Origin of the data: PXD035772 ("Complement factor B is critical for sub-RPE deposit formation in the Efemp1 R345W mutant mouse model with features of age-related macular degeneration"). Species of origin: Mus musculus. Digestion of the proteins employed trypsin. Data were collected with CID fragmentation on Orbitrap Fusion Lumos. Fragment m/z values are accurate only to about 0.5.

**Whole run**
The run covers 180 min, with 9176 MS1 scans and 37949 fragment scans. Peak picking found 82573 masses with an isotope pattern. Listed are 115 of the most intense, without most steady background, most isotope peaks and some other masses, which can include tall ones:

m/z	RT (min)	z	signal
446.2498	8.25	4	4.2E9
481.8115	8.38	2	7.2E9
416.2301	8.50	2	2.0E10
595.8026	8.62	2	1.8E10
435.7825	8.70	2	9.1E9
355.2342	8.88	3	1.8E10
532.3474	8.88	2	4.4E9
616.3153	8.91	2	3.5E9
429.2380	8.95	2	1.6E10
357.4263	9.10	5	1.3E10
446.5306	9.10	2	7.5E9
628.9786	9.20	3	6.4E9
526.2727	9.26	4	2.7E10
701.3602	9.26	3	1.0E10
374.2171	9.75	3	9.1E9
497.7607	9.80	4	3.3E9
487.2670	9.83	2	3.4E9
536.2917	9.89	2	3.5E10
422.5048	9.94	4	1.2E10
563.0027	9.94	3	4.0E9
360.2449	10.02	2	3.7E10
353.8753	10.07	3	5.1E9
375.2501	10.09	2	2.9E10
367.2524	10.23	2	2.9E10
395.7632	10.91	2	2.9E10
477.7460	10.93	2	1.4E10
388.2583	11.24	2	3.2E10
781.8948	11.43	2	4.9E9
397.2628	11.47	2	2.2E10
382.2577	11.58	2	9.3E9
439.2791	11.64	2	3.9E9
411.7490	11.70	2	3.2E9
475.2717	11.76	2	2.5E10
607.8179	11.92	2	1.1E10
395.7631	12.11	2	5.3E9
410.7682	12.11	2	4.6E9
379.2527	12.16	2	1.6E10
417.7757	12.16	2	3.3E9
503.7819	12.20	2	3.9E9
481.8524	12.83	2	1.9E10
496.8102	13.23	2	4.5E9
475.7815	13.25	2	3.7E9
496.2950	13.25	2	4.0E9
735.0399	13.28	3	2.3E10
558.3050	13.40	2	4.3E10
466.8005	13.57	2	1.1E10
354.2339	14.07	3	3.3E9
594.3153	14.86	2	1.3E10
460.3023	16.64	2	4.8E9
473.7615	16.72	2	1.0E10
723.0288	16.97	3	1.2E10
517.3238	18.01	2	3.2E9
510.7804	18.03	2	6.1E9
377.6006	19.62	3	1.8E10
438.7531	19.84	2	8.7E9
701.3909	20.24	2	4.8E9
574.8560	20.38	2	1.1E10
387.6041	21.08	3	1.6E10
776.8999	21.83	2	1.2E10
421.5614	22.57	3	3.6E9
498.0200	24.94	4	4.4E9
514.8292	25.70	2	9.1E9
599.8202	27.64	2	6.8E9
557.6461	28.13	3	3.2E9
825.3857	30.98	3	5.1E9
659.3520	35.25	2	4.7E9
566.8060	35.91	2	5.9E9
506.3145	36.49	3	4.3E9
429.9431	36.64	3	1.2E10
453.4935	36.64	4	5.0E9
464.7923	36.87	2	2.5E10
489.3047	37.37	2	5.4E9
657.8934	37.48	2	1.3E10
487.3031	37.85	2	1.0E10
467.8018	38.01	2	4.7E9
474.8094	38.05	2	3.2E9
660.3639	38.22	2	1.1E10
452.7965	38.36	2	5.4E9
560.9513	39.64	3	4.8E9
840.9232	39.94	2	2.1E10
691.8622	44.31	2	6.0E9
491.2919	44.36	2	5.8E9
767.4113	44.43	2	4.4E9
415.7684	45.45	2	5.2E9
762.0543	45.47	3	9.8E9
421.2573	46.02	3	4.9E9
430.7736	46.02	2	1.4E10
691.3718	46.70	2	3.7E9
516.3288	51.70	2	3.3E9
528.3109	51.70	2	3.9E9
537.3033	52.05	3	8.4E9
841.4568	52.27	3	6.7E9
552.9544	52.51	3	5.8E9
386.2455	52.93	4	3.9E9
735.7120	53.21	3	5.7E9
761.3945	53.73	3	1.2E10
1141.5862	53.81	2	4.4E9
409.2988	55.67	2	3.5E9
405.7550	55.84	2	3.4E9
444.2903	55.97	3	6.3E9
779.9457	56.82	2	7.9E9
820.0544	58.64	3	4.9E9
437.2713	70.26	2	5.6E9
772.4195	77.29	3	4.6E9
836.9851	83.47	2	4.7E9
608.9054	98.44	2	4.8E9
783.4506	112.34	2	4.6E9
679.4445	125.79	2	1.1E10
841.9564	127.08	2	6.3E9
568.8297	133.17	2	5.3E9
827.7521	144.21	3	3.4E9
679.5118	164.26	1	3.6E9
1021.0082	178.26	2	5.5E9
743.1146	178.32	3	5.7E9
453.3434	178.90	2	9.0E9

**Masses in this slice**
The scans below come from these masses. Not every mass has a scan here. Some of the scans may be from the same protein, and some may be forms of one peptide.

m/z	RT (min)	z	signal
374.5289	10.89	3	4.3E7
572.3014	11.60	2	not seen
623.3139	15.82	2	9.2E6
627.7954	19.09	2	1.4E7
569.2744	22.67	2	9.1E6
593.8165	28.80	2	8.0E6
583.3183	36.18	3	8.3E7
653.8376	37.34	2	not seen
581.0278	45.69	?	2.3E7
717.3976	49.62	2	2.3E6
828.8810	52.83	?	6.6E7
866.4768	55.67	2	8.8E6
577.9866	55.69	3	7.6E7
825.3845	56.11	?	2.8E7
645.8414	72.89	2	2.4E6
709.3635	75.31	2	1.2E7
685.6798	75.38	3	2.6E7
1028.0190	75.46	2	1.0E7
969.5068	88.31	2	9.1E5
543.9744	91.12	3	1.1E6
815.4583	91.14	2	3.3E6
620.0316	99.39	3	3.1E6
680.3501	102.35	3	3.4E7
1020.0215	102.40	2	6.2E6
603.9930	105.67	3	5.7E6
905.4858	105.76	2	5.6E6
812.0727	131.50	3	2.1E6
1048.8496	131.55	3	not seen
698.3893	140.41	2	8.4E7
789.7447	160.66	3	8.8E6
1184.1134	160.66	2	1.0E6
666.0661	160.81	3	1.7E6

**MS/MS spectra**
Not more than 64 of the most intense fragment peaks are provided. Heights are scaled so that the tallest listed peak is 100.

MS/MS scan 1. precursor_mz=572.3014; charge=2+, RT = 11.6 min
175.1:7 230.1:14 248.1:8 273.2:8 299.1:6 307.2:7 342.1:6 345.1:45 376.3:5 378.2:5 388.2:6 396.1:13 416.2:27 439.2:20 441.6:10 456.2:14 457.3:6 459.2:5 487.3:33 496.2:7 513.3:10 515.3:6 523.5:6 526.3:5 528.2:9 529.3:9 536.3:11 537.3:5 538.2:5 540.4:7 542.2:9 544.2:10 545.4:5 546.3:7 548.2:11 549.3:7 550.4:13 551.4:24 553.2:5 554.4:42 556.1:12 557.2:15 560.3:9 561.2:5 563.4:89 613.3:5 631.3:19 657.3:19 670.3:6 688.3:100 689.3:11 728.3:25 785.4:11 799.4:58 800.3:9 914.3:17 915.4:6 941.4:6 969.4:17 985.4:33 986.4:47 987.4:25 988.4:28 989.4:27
Peptide candidates: {"(tmt)-DAASGGPPSR": "99%"}
Peaks accounted for:
  688.3 b6
  563.4 prec-H2O++
  799.4 y9
  345.1 b1
  487.3 b3
  416.2 b2
  728.3 y8
  439.2 y4-NH3
  657.3 y7
  631.3 b5
  969.4 b9
  456.2 y4
  556.1 b4-H2O
  785.4 b7
  689.3 b6 isotope
  513.3 y5
  800.3 y9 isotope
  546.3 a4
  175.1 y1
  496.2 y5-NH3
  941.4 a9
  388.2 a2
  342.1 y3-NH3
  670.3 b6-H2O
  457.3 y4 isotope
  459.2 a3
  553.2 y6-NH3
  613.3 b5-H2O

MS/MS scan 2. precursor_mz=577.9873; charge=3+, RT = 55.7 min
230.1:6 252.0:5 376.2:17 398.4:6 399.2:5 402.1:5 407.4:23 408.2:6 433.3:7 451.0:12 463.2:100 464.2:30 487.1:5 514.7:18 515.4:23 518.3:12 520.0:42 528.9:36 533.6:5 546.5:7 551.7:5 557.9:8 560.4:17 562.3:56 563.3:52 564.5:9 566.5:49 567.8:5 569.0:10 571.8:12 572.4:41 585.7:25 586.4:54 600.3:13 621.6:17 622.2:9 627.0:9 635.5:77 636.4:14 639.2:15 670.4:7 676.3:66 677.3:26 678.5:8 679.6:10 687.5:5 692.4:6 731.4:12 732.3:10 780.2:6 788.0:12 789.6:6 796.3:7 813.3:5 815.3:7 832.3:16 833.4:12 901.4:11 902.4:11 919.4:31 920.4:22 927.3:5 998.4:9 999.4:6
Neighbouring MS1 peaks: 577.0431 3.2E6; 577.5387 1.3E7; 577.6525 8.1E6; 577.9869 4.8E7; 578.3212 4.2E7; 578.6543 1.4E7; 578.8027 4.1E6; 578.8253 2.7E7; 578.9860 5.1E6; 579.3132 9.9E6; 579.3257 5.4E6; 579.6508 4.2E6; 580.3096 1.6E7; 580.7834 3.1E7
Peptide candidates: {"(tmt)-EQLMTSHNVSK(tmt)": "99%"}
Peaks accounted for:
  463.2 y2
  635.5 b9++
  676.3 y4
  562.3 y3
  566.5 y8++
  528.9 b7++
  919.4 b6
  464.2 y2 isotope
  677.3 y4 isotope
  585.7 b8++
  407.4 y5++
  920.4 b6 isotope
  376.2 y1
  832.3 b5
  600.3 b3
  451.0 y6++
  731.4 b4
  901.4 b6-H2O
  557.9 y8-H2O++
  687.5 y10++
  487.1 b2
  813.3 y5

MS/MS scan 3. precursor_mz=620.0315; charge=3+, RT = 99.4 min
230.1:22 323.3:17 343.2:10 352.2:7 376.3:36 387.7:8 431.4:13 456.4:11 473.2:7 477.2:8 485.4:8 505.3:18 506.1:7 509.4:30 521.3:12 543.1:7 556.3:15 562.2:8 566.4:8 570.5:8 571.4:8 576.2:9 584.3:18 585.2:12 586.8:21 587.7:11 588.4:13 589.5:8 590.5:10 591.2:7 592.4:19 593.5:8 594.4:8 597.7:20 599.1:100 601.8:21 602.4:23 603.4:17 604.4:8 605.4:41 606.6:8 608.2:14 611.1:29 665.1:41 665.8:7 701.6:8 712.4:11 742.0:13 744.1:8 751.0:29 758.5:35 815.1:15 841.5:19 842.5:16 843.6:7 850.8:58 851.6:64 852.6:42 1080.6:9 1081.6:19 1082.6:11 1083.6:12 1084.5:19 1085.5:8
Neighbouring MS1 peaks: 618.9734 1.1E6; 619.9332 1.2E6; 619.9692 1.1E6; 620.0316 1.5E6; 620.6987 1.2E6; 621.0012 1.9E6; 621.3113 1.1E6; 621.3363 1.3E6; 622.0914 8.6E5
Peptide candidates: {"(tmt)-LLQQENEELRK(tmt)": "99%"}
Peaks accounted for:
  376.3 y1
  758.5 y10++
  509.4 y6++
  1084.5 b7
  841.5 b5
  584.3 b3
  323.3 y3++
  556.3 a3
  742.0 b10++
  712.4 b4
  456.4 b2
  343.2 b1
  566.4 b3-H2O
  1085.5 b7 isotope
  387.7 y4++
  543.1 b7++

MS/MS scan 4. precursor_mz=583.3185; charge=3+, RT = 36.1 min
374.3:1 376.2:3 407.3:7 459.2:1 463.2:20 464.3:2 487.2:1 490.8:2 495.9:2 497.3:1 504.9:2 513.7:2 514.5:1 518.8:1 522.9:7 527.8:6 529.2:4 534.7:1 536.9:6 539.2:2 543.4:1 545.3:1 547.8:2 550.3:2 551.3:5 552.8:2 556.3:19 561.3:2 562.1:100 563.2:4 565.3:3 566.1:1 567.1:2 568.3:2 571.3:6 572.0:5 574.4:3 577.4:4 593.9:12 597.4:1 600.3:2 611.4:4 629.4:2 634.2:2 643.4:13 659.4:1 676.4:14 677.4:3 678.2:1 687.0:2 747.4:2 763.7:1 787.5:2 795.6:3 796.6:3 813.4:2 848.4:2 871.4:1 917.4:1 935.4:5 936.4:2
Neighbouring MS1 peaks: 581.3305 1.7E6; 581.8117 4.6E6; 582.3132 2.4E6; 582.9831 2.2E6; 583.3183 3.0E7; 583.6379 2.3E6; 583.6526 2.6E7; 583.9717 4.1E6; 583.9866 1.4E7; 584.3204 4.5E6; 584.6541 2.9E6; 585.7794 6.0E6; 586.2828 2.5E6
Against scan 2, the neutral mass is about 15.99 Da heavier. The peaks in common include scan 2's y1, y2, y4 and y5++. Moved by the same mass, divided by the ion's charge: scan 2's b6 to 935.4, b7++ to 536.9, b8++ to 593.9, b9++ to 643.4.
Peptide candidates: {"(tmt)-EQLM(ox)TSHNVSK(tmt)": "99%"}
Peaks accounted for:
  463.2 y2
  676.4 y4
  643.4 b9++
  593.9 b8++
  407.3 y5++
  536.9 b7++
  935.4 b6
  376.2 y1
  677.4 y4 isotope
  464.3 y2 isotope
  936.4 b6 isotope

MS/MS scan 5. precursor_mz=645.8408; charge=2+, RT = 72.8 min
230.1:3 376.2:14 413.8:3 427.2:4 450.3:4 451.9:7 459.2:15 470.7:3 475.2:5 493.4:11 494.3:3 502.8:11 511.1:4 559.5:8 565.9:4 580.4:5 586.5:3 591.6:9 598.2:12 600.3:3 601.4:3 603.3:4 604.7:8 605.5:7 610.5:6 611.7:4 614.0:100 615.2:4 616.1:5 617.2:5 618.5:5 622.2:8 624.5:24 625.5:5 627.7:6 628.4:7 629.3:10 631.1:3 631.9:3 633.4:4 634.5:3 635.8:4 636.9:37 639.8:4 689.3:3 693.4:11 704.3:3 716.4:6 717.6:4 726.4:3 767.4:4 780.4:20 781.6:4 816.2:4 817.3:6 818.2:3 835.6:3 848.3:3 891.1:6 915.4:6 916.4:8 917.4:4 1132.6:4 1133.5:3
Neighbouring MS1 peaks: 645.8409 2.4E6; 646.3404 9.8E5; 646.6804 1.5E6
Peptide candidates: {"(ac)-MLSHSAM(ox)VK(tmt)": "99%"}
Peaks accounted for:
  636.9 prec-H2O++
  780.4 y5
  459.2 y6++
  376.2 y1
  598.2 b5
  502.8 y7++
  693.4 y4
  915.4 b8
  475.2 y2
  511.1 b4
  781.6 y5 isotope
  816.2 b7

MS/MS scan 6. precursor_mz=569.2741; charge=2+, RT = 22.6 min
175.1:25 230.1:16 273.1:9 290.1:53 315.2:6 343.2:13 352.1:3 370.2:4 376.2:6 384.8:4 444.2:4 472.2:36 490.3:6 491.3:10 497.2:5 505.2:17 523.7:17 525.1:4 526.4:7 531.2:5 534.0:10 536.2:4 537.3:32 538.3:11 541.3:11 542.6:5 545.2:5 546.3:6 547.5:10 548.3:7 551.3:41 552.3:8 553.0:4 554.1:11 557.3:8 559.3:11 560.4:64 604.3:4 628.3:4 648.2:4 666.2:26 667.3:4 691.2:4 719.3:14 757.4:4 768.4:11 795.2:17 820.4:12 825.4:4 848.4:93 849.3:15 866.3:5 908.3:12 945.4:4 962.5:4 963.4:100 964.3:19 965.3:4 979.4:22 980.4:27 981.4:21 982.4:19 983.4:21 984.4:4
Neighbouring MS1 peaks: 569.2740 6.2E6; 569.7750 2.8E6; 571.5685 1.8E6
Peptide candidates: {"(tmt)-LESC(cam)EDR": "95%"}
Peaks accounted for:
  963.4 b6
  848.4 b5
  560.4 prec-H2O++
  290.1 y2
  472.2 b2
  666.2 y5
  175.1 y1
  964.3 b6 isotope
  795.2 y6
  849.3 b5 isotope
  719.3 b4
  343.2 b1
  820.4 a5
  559.3 b3
  541.3 b3-H2O
  273.1 y2-NH3
  315.2 a1
  531.2 a3
  444.2 a2
  667.3 y5 isotope
  648.2 y5-H2O
  945.4 b6-H2O

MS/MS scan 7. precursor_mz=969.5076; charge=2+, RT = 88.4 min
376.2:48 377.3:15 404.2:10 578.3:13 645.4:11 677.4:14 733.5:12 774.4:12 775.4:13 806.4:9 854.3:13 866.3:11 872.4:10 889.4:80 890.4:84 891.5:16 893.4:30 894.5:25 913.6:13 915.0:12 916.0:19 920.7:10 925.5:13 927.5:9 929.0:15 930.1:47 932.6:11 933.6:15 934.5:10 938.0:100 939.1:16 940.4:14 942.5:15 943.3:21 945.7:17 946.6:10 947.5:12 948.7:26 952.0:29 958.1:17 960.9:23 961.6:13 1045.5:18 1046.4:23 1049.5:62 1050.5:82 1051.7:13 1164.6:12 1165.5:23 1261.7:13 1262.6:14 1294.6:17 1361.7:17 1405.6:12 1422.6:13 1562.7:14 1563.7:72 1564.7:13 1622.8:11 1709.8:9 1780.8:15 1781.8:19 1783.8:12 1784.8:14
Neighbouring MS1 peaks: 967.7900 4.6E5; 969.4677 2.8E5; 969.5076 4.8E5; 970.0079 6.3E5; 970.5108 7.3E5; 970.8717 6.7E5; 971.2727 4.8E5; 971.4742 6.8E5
Peptide candidates: {"(tmt)-SSIQEDGVSEVSDK(tmt)": "99%"}
Peaks accounted for:
  889.4 b6
  1049.5 y8
  376.2 y1 or a2
  893.4 y6
  1045.5 b8
  1562.7 b13
  677.4 y4
  578.3 y3
  774.4 b5
  1164.6 y9
  645.4 b4
  872.4 b6-NH3
  404.2 b2
  806.4 y5

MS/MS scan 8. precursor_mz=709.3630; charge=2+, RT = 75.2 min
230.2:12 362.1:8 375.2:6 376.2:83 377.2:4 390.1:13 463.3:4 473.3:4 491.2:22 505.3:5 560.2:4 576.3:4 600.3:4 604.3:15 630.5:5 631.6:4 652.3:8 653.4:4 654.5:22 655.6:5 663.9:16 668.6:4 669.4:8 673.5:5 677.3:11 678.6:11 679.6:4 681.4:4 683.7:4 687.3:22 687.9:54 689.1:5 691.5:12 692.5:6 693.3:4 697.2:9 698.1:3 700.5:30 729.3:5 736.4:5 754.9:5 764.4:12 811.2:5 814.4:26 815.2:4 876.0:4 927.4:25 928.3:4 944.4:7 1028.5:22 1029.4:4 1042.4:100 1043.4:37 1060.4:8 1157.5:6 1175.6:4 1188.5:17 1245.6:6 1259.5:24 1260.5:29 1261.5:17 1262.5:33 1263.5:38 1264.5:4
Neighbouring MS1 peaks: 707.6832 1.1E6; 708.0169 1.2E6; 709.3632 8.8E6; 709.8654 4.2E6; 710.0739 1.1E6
Peptide candidates: {"(tmt)-C(cam)TLC(cam)YDK(tmt)": "98%"}
Peaks accounted for:
  1042.4 b6
  376.2 y1
  1043.4 b6 isotope
  700.5 prec-H2O++
  814.4 y4
  927.4 y5 or b5
  1028.5 y6
  491.2 b2 or y2
  654.5 y3
  604.3 b3
  390.1 b1
  764.4 b4
  362.1 a1
  655.6 y3 isotope
  736.4 a4
  377.2 y1 isotope
  463.3 a2
  1029.4 y6 isotope
  576.3 a3
  815.2 y4 isotope

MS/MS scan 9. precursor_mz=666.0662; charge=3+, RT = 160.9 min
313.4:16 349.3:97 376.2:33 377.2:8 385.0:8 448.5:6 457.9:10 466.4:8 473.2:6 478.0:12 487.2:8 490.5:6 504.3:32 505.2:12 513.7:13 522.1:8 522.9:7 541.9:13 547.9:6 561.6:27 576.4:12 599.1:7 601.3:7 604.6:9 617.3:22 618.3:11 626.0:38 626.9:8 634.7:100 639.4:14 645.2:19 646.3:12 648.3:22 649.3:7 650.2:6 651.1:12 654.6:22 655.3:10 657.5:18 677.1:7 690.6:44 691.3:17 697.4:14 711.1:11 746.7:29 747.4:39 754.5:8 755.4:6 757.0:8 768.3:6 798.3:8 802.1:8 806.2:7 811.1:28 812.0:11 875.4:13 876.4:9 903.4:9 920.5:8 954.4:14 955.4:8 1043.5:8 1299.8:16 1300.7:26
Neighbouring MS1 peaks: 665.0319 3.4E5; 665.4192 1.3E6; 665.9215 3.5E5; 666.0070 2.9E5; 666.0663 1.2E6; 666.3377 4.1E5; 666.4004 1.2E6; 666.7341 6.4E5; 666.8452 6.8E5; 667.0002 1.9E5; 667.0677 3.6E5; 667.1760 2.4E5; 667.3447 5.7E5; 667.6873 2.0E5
Peptide candidates: {"(tmt)-RPVDPTLLEELQK(tmt)": "99%"}
Peaks accounted for:
  349.3 b4++
  690.6 b10++
  626.0 b9++
  376.2 y1
  504.3 y2
  811.1 b12++
  561.6 b8++
  617.3 y3
  1299.8 y9
  697.4 b4
  875.4 y5
  505.2 y2 isotope
  618.3 y3 isotope
  876.4 y5 isotope
  377.2 y1 isotope
  487.2 y2-NH3
  806.2 y12++
  448.5 b6++

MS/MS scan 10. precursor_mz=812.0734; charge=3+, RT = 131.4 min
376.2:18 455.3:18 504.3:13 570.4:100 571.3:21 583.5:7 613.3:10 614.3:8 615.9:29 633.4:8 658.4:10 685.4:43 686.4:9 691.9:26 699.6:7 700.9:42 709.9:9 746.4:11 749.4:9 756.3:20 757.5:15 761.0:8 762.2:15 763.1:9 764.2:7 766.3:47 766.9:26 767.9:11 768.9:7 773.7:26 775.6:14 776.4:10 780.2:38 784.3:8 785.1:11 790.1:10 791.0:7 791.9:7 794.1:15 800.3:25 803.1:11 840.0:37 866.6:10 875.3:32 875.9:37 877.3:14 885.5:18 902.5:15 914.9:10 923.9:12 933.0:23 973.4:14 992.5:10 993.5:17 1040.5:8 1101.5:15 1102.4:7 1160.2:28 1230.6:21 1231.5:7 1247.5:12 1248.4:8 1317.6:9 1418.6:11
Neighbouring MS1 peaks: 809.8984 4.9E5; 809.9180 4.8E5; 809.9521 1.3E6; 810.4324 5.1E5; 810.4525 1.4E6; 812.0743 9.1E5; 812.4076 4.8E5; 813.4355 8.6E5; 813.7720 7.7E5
Peptide candidates: {"(tmt)-LSEVDEAQESTMEADPK(tmt)P": "99%"}
Peaks accounted for:
  570.4 y3
  766.3 b12-H2O++
  685.4 y4
  700.9 b11-H2O++
  840.0 b13++
  875.9 b14++
  615.9 b9++
  1160.2 b17++
  766.9 y12++
  933.0 b15++
  571.3 y3 isotope
  1230.6 b9
  756.3 y5
  455.3 y2-H2O
  885.5 y6
  1101.5 b8
  902.5 b6
  973.4 b7
  775.6 b12++
  923.9 b15-H2O++
  1418.6 b11
  866.6 b14-H2O++
  658.4 b4
  1317.6 b10
  686.4 y4 isotope
  709.9 b11++
  1231.5 b9 isotope
  1102.4 b8 isotope

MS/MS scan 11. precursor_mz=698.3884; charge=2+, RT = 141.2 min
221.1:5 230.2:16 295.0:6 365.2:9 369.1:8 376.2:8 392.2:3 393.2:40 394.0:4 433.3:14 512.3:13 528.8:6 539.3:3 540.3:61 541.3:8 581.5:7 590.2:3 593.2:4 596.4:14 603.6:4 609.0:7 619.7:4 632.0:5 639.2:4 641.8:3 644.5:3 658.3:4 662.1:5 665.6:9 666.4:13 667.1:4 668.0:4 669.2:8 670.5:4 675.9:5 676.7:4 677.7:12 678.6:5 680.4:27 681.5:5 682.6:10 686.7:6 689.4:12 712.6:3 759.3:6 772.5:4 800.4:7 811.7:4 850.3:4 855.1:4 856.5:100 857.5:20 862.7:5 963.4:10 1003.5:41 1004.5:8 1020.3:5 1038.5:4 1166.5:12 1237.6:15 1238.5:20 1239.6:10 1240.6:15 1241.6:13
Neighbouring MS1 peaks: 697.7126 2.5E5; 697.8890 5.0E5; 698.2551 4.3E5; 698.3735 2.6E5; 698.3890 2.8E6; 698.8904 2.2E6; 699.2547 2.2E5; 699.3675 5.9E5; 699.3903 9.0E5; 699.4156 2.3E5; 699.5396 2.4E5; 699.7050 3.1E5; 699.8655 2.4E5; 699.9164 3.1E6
Peptide candidates: {"(tmt)-YFPYYGK(tmt)": "99%"}
Peaks accounted for:
  856.5 y5
  540.3 b2
  1003.5 y6
  393.2 b1
  857.5 y5 isotope
  433.3 y2
  596.4 y3
  512.3 a2
  689.4 prec-H2O++
  963.4 b5
  365.2 a1
  1004.5 y6 isotope
  541.3 b2 isotope
  376.2 y1
  800.4 b4
  759.3 y4
  1020.3 b6
  394.0 b1 isotope

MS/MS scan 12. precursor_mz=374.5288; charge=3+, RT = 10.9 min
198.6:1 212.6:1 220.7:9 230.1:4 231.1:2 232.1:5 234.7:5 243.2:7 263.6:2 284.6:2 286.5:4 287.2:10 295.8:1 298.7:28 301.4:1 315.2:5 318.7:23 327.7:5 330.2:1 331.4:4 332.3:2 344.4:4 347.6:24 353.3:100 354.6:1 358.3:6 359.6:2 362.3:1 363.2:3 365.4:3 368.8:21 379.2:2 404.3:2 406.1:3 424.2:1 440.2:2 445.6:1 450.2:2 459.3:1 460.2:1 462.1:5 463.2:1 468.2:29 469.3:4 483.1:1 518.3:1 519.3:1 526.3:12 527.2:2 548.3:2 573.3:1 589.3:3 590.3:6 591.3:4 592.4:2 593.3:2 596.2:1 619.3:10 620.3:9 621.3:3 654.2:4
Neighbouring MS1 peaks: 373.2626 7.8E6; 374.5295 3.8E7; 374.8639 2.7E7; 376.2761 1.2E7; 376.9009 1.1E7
Peptide candidates: {"(tmt)-THQFM(ox)GR": "95%"}
Peaks accounted for:
  468.2 b2
  298.7 b3++
  368.8 prec-H2O+++
  526.3 y4
  327.7 y5++
  232.1 y2
  469.3 b2 isotope
  654.2 y5
  331.4 b1
  527.2 y4 isotope
  440.2 a2
  263.6 y4++

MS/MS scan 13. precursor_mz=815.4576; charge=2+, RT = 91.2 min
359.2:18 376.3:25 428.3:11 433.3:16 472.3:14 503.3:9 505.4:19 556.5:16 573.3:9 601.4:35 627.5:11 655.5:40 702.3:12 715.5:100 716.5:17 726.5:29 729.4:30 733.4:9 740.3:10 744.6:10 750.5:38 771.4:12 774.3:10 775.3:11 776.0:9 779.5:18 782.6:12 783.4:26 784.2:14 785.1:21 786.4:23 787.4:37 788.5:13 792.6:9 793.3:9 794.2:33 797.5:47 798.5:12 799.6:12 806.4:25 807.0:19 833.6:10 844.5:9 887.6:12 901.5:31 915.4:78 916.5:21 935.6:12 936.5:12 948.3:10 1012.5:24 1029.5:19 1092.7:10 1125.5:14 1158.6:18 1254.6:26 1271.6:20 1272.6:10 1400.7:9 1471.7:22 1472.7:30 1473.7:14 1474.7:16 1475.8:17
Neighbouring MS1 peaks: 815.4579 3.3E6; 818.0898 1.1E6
Peptide candidates: {"(tmt)-ELEQGEPIEK(tmt)": "99%"}
Peaks accounted for:
  715.5 y4
  915.4 b6
  601.4 b3
  901.5 y6
  729.4 b4
  1254.6 b9
  376.3 y1
  806.4 prec-H2O++
  1012.5 b7
  786.4 b5
  916.5 b6 isotope
  1271.6 y9
  1029.5 y7
  505.4 y2
  359.2 b1
  1158.6 y8
  716.5 y4 isotope
  1125.5 b8
  472.3 b2
  1272.6 y9 isotope
  573.3 a3
  844.5 y5

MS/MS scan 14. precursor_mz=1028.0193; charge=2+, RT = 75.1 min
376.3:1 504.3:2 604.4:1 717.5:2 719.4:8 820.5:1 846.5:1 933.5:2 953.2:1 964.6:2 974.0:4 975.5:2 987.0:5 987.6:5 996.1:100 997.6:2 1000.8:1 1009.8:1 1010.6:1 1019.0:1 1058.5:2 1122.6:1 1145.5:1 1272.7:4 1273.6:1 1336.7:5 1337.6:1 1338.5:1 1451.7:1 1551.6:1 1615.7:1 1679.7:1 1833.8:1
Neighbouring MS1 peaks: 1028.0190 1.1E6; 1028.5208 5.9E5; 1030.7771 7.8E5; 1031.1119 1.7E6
Peptide candidates: {"(tmt)-SGTEDTLM(ox)EENVQK(tmt)": "90%"}
Peaks accounted for:
  719.4 b5
  1336.7 y9
  933.5 b7
  717.5 y4
  975.5 y6
  504.3 y2
  846.5 y5
  1679.7 b13
  1337.6 y9 isotope
  376.3 y1

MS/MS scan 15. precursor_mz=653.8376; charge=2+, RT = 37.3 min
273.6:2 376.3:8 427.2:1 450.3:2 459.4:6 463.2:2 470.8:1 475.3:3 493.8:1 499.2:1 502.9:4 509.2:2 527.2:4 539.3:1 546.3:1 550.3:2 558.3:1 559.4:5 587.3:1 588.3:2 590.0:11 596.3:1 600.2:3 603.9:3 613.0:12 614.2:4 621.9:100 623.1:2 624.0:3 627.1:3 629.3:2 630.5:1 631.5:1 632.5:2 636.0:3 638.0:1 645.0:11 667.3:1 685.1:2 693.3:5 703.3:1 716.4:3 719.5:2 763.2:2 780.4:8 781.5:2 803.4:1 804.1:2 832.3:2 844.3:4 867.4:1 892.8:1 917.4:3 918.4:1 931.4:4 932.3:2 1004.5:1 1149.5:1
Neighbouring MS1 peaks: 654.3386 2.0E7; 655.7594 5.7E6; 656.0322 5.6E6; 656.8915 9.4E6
Relative to scan 5, this peptide measures about 15.99 Da heavier. Shared peaks include scan 5's y1, y2, y4, y5, y6++ and y7++. Moved by the same mass: scan 5's b4 to 527.2, b5 to 614.2, b8 to 931.4.
Peptide candidates: {"(ac)-M(ox)LSHSAM(ox)VK(tmt)": "99%"}
Peaks accounted for:
  645.0 prec-H2O++
  376.3 y1
  780.4 y5
  459.4 y6++
  559.4 y8++
  693.3 y4
  502.9 y7++
  931.4 b8
  527.2 b4
  614.2 b5
  475.3 y2
  917.4 y6
  509.2 b4-H2O
  781.5 y5 isotope
  932.3 b8 isotope
  918.4 y6 isotope

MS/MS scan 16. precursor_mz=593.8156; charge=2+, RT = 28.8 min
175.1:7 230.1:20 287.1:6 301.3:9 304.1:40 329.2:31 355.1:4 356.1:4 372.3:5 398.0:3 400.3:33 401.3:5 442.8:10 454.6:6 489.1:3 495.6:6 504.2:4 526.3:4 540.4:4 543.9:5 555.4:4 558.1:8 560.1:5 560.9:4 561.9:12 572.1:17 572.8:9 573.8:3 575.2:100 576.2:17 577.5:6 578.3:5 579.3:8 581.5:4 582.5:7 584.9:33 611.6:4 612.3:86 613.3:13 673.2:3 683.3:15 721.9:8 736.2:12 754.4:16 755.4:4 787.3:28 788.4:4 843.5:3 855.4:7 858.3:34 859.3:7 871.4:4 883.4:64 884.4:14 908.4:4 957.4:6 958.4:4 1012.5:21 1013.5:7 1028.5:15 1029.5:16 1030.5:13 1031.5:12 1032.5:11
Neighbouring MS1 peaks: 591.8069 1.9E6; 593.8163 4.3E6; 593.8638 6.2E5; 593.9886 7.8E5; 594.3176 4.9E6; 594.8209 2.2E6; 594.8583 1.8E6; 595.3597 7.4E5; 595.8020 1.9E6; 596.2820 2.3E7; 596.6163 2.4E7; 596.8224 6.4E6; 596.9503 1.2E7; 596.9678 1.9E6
Peptide candidates: {"(tmt)-VAPDAAEER": "99%"}
Peaks accounted for:
  575.2 y5
  612.3 b4
  883.4 b7
  304.1 y2
  858.3 y8
  584.9 prec-H2O++
  400.3 b2
  329.2 b1
  787.3 y7
  1012.5 b8
  576.2 y5 isotope
  754.4 b6
  683.3 b5
  884.4 b7 isotope
  613.3 b4 isotope
  301.3 a1
  175.1 y1
  859.3 y8 isotope
  1013.5 b8 isotope
  855.4 a7
  287.1 y2-NH3
  372.3 a2
  401.3 b2 isotope
  788.4 y7 isotope
  755.4 b6 isotope
  504.2 y4
  673.2 y6-NH3

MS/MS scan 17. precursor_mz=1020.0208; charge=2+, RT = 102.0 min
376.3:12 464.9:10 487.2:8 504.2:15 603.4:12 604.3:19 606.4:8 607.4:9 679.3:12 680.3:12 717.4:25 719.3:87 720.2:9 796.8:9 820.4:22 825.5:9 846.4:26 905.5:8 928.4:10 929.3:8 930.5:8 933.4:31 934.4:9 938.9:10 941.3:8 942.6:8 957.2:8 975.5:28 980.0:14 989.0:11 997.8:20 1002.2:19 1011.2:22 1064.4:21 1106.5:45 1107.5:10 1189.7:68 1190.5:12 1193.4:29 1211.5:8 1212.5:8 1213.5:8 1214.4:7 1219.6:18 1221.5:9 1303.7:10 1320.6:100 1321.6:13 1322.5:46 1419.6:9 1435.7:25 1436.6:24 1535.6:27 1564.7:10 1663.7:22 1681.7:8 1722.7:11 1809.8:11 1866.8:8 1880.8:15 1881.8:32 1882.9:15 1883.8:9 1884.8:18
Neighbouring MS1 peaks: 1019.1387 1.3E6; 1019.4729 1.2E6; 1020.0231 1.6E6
Compared with scan 14, the neutral mass is about 16.00 Da lighter. The peaks in common include scan 14's b5, b7, y1, y2, y4, y5 and y6. Moved by the same mass: that scan's b13 to 1663.7, y9 to 1320.6.
Peptide candidates: {"(tmt)-SGTEDTLMEENVQK(tmt)": "99%"}
Peaks accounted for:
  1320.6 y9
  719.3 b5
  1322.5 b10
  1106.5 y7
  933.4 b7
  1193.4 b9
  975.5 y6
  1535.6 b12
  846.4 y5
  1435.7 y10
  717.4 y4
  1436.6 b11
  1663.7 b13
  820.4 b6
  1011.2 prec-H2O++
  1064.4 b8
  604.3 b4
  1219.6 y8
  504.2 y2
  1321.6 y9 isotope
  376.3 y1
  603.4 y3
  1722.7 y13
  1107.5 y7 isotope
  1564.7 y11
  1303.7 y9-NH3
  720.2 b5 isotope
  1419.6 b11-NH3
  934.4 b7 isotope
  487.2 y2-NH3

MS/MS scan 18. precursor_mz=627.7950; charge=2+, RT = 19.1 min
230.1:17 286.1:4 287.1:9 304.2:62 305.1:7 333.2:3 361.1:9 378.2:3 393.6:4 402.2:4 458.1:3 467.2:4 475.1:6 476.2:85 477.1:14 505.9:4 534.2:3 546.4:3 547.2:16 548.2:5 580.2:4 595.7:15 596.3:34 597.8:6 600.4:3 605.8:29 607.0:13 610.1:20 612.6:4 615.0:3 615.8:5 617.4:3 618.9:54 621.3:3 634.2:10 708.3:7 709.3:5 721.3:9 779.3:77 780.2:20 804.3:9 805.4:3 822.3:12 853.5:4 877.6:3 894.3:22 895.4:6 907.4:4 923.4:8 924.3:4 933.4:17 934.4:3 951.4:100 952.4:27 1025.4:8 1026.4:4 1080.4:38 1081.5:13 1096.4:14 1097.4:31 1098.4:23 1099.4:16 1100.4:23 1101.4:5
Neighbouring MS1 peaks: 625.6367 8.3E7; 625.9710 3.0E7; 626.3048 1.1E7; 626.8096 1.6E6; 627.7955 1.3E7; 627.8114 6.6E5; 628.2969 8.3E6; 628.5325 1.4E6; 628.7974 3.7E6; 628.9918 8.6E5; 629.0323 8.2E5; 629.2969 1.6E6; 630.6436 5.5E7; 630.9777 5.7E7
Peptide candidates: {"(tmt)-MDASSTEER": "99%"}
Peaks accounted for:
  951.4 b7
  476.2 b2
  779.3 y7
  304.2 y2
  618.9 prec-H2O++
  1080.4 b8
  952.4 b7 isotope
  894.3 y8
  780.2 y7 isotope
  933.4 b7-H2O
  547.2 b3
  477.1 b2 isotope
  1081.5 b8 isotope
  822.3 b6
  634.2 b4
  804.3 b6-H2O
  361.1 b1
  287.1 y2-NH3
  721.3 b5
  923.4 a7
  708.3 y6
  895.4 y8 isotope
  548.2 b3 isotope
  286.1 y2-H2O
  333.2 a1
  805.4 b6-H2O isotope
  934.4 b7-H2O isotope
  534.2 y4
  621.3 y5

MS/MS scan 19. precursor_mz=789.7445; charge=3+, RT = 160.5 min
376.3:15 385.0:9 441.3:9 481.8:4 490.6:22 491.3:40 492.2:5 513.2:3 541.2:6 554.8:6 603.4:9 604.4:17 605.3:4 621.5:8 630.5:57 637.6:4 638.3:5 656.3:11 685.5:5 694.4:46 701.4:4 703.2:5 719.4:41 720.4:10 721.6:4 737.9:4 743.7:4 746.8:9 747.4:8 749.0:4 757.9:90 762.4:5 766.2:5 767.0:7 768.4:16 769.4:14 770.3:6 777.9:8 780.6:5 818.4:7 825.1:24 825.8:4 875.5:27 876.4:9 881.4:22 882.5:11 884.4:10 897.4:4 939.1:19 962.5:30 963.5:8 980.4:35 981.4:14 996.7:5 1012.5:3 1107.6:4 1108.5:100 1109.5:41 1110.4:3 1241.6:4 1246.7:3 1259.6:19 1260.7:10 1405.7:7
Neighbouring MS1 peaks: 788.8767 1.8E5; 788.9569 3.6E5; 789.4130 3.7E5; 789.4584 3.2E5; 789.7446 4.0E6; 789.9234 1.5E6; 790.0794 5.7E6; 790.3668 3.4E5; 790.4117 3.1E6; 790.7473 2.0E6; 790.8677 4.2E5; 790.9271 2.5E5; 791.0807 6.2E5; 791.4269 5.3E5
Peptide candidates: {"(tmt)-DM(ox)M(ox)ELVQPSISGVDLDK(tmt)": "99%"}
Peaks accounted for:
  1108.5 b7
  630.5 y10++
  694.4 y11++
  719.4 y4
  1109.5 b7 isotope
  491.3 y2
  980.4 b6
  962.5 y7
  875.5 y6
  825.1 b13++
  881.4 b5
  1259.6 y10
  939.1 b15++
  604.4 y3
  768.4 b4
  376.3 y1
  981.4 b6 isotope
  720.4 y4 isotope
  1260.7 y10 isotope
  746.8 b11++
  441.3 b5++
  876.4 y6 isotope
  603.4 b8++
  963.5 y7 isotope
  1405.7 b10
  818.4 y5
  996.7 b16++
  685.5 y11-H2O++
  492.2 b2
  737.9 b11-H2O++
  481.8 y7++
  701.4 y4-H2O
  605.3 y3 isotope
  1241.6 y10-H2O
  1012.5 y16++

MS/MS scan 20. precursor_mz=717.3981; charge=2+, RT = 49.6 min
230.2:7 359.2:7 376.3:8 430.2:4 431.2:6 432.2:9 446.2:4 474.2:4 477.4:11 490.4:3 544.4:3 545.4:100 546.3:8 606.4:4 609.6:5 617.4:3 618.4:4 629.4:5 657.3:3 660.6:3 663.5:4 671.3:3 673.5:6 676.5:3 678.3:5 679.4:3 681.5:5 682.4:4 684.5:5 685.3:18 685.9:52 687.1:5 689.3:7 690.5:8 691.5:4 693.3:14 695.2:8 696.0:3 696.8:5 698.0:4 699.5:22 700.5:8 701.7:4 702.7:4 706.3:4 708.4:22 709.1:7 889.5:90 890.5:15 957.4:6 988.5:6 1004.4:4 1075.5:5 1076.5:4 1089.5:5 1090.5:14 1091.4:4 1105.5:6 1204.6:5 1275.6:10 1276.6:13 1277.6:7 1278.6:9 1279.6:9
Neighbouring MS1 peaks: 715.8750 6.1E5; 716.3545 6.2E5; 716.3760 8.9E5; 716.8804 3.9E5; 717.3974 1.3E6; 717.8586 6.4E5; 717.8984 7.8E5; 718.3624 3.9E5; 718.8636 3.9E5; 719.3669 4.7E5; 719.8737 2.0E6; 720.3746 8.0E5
Peptide candidates: {"(tmt)-EADPVSETK(tmt)": "99%"}
Peaks accounted for:
  545.4 b3
  889.5 y6
  708.4 prec-H2O++
  890.5 y6 isotope
  693.3 y4
  477.4 y2
  546.3 b3 isotope
  376.3 y1
  359.2 b1
  957.4 b7
  1075.5 y8
  430.2 b2
  606.4 y3
  1076.5 y8 isotope
  676.5 y4-NH3

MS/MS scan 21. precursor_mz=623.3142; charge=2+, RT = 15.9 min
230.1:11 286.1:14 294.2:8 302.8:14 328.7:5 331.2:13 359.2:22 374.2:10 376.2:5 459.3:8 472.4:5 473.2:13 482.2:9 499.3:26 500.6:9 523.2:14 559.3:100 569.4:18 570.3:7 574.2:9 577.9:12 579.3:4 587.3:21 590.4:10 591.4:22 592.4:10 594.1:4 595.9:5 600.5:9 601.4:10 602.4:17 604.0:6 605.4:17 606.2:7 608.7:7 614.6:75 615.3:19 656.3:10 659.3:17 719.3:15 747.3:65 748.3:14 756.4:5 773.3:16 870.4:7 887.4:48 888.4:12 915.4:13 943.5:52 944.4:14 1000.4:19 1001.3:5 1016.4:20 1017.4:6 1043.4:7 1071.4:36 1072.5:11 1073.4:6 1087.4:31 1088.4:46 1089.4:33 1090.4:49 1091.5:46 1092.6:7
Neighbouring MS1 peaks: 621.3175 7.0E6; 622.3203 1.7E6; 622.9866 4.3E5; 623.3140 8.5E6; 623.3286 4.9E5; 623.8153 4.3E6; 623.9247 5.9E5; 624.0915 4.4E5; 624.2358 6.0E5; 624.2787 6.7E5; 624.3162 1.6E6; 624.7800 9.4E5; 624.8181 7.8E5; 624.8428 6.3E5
Peptide candidates: {"(tmt)-ENNC(cam)PVGAR": "99%"}
Peaks accounted for:
  559.3 a3
  614.6 prec-H2O++
  747.3 b4
  943.5 b6
  887.4 y8
  1071.4 b8
  499.3 y5
  359.2 b1
  587.3 b3
  1000.4 b7
  659.3 y6
  773.3 y7
  719.3 a4
  286.1 y3-NH3
  748.3 b4 isotope
  944.4 b6 isotope
  331.2 a1
  915.4 a6
  473.2 b2
  888.4 y8 isotope
  1072.5 b8 isotope
  482.2 y5-NH3
  1043.4 a8
  870.4 y8-NH3
  756.4 y7-NH3
  1001.3 b7 isotope

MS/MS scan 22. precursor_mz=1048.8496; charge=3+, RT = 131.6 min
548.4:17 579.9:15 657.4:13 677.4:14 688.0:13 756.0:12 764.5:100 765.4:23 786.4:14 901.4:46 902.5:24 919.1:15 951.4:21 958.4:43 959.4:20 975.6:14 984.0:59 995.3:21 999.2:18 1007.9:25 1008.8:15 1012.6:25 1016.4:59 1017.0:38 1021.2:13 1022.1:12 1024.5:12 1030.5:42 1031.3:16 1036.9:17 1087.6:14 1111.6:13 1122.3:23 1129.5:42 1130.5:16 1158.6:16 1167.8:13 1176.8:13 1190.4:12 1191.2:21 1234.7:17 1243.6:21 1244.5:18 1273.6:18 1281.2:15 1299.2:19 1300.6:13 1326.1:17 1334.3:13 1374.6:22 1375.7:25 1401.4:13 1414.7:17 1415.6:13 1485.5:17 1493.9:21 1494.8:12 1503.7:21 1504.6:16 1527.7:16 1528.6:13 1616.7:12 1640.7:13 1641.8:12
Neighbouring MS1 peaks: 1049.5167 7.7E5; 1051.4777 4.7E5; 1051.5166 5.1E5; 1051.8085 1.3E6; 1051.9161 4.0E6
Peptide candidates: {"(tmt)-LGAGEEDEVNGNLLETDAEGHSEATK(tmt) selected as M+1": "60%", "(tmt)-LGAGEEDEVNGN(deam)LLETDAEGHSEATK(tmt)": "20%", "(tmt)-LGAGEEDEVN(deam)GNLLETDAEGHSEATK(tmt)": "5%"}
Peaks accounted for under the best match:
  764.5 b13++ or y5
  901.4 y6 or b7
  958.4 y7
  1030.5 b8
  1129.5 b9
  1007.9 y17++
  1375.7 b25-H2O++
  1122.3 y19++ or b20++
  1374.6 y11
  1243.6 b10
  951.4 y16++
  1503.7 y12
  959.4 y7 isotope
  1273.6 y10
  1244.5 b10 isotope
  1414.7 b12
  548.4 y3
  1527.7 b13
  1031.3 b8 isotope
  1130.5 b9 isotope
  1504.6 y12 isotope
  1158.6 y9
  579.9 y9++
  677.4 y4
  1087.6 y8
  786.4 b6
  657.4 b5
  1640.7 b14
  688.0 y11++
  1334.3 b24++
  1415.6 b12 isotope
  1528.6 b13 isotope
  1111.6 b9-H2O
  1300.6 b11
  1401.4 y25++
  1641.8 b14 isotope
  1616.7 y13
  1190.4 b21++

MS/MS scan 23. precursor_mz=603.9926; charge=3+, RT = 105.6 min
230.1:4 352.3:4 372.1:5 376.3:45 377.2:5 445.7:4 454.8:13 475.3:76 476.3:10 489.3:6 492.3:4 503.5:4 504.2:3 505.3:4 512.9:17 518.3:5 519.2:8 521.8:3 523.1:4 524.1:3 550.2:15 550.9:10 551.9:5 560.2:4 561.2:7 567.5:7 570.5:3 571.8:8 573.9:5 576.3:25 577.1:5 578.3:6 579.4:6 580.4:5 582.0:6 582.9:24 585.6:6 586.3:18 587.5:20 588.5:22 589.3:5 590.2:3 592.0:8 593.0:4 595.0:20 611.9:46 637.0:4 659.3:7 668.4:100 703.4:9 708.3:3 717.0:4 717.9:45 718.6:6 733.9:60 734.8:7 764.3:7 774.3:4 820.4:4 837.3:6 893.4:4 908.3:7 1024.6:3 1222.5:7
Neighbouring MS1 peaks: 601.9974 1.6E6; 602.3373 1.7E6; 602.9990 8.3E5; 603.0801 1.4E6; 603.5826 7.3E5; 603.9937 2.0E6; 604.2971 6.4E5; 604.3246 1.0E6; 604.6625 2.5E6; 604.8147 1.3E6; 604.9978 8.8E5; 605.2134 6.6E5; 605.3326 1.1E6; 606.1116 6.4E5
Peptide candidates: {"(tmt)-GEYEEAQDAIVK(tmt)": "99%"}
Peaks accounted for:
  668.4 b10++
  475.3 y2
  611.9 b9++
  376.3 y1
  717.9 b11++
  576.3 b8++
  588.5 y3
  454.8 b6++
  476.3 y2 isotope
  519.2 b7++
  908.3 b6
  1222.5 b9
  561.2 b3-H2O
  837.3 b5
  579.4 b3
  377.2 y1 isotope
  589.3 y3 isotope
  774.3 y5
  570.5 y3-H2O
  708.3 b4

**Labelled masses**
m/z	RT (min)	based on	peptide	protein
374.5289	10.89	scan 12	(tmt)-THQFM(ox)GR	Atp1b2
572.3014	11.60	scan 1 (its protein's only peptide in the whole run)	(tmt)-DAASGGPPSR	Inpp5e (rests on one peptide)
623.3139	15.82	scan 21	(tmt)-ENNC(cam)PVGAR	Col6a5
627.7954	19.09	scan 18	(tmt)-MDASSTEER	Scgn
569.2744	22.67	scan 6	(tmt)-LESC(cam)EDR	Dst
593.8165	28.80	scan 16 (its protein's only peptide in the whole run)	(tmt)-VAPDAAEER	Nop9 (rests on one peptide)
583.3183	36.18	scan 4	(tmt)-EQLM(ox)TSHNVSK(tmt)	Scgn
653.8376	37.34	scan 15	(ac)-M(ox)LSHSAM(ox)VK(tmt)	Myoz2
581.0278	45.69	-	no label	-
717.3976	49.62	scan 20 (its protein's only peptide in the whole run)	(tmt)-EADPVSETK(tmt)	Fnbp4 (rests on one peptide)
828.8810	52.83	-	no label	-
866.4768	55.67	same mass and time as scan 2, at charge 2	(tmt)-EQLMTSHNVSK(tmt)	Scgn
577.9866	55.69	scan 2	(tmt)-EQLMTSHNVSK(tmt)	Scgn
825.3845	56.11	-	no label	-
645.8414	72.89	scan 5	(ac)-MLSHSAM(ox)VK(tmt)	Myoz2
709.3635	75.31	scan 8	(tmt)-C(cam)TLC(cam)YDK(tmt)	Col6a5 (or a close relative)
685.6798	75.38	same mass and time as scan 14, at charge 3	(tmt)-SGTEDTLM(ox)EENVQK(tmt)	Scgn
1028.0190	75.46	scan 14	(tmt)-SGTEDTLM(ox)EENVQK(tmt)	Scgn
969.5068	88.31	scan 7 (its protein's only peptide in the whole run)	(tmt)-SSIQEDGVSEVSDK(tmt)	Trmt10c (rests on one peptide)
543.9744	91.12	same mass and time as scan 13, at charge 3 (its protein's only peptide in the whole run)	(tmt)-ELEQGEPIEK(tmt)	Fermt1 (rests on one peptide)
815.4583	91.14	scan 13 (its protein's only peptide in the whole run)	(tmt)-ELEQGEPIEK(tmt)	Fermt1 (rests on one peptide)
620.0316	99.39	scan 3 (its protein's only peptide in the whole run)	(tmt)-LLQQENEELRK(tmt)	Tjap1 (rests on one peptide)
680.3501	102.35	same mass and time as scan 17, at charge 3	(tmt)-SGTEDTLMEENVQK(tmt)	Scgn
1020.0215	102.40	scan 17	(tmt)-SGTEDTLMEENVQK(tmt)	Scgn
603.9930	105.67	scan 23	(tmt)-GEYEEAQDAIVK(tmt)	Msh2
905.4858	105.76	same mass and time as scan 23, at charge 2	(tmt)-GEYEEAQDAIVK(tmt)	Msh2
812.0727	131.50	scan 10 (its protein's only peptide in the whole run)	(tmt)-LSEVDEAQESTMEADPK(tmt)P	Thoc7 (rests on one peptide)
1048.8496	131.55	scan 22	(tmt)-LGAGEEDEVNGNLLETDAEGHSEATK(tmt) selected as M+1 (modification uncertain)	Dst
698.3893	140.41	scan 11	(tmt)-YFPYYGK(tmt)	Atp1b2 (or a close relative)
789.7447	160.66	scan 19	(tmt)-DM(ox)M(ox)ELVQPSISGVDLDK(tmt)	Scgn
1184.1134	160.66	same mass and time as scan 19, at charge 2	(tmt)-DM(ox)M(ox)ELVQPSISGVDLDK(tmt)	Scgn
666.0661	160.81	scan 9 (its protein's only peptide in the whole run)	(tmt)-RPVDPTLLEELQK(tmt)	Wdr81 (rests on one peptide)

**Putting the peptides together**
- Scans 2, 4, 14, 17, 18 and 19: 4 peptides of Secretagogin (Scgn, Q91WD9). These scans cover residues 48-61, 64-74, 190-198 and 228-244 of its 276 residues.
- Scans 6 and 22: 2 peptides of Dystonin (Dst, Q91ZU6). These scans cover residues 1078-1084 and 3744-3769 of its 7393 residues.
- Scans 8 and 21: 2 peptides of Collagen alpha-5(VI) chain (Col6a5, A6H584). These scans cover residues 1824-1832 and 1971-1977 of its 2640 residues. 1 of the peptides could also come from a close relative.
- Scans 11 and 12: 2 peptides of Sodium/potassium-transporting ATPase subunit beta-2 (Atp1b2, P14231). These scans cover residues 26-32 and 227-233 of its 290 residues. 1 of the peptides could also come from a close relative.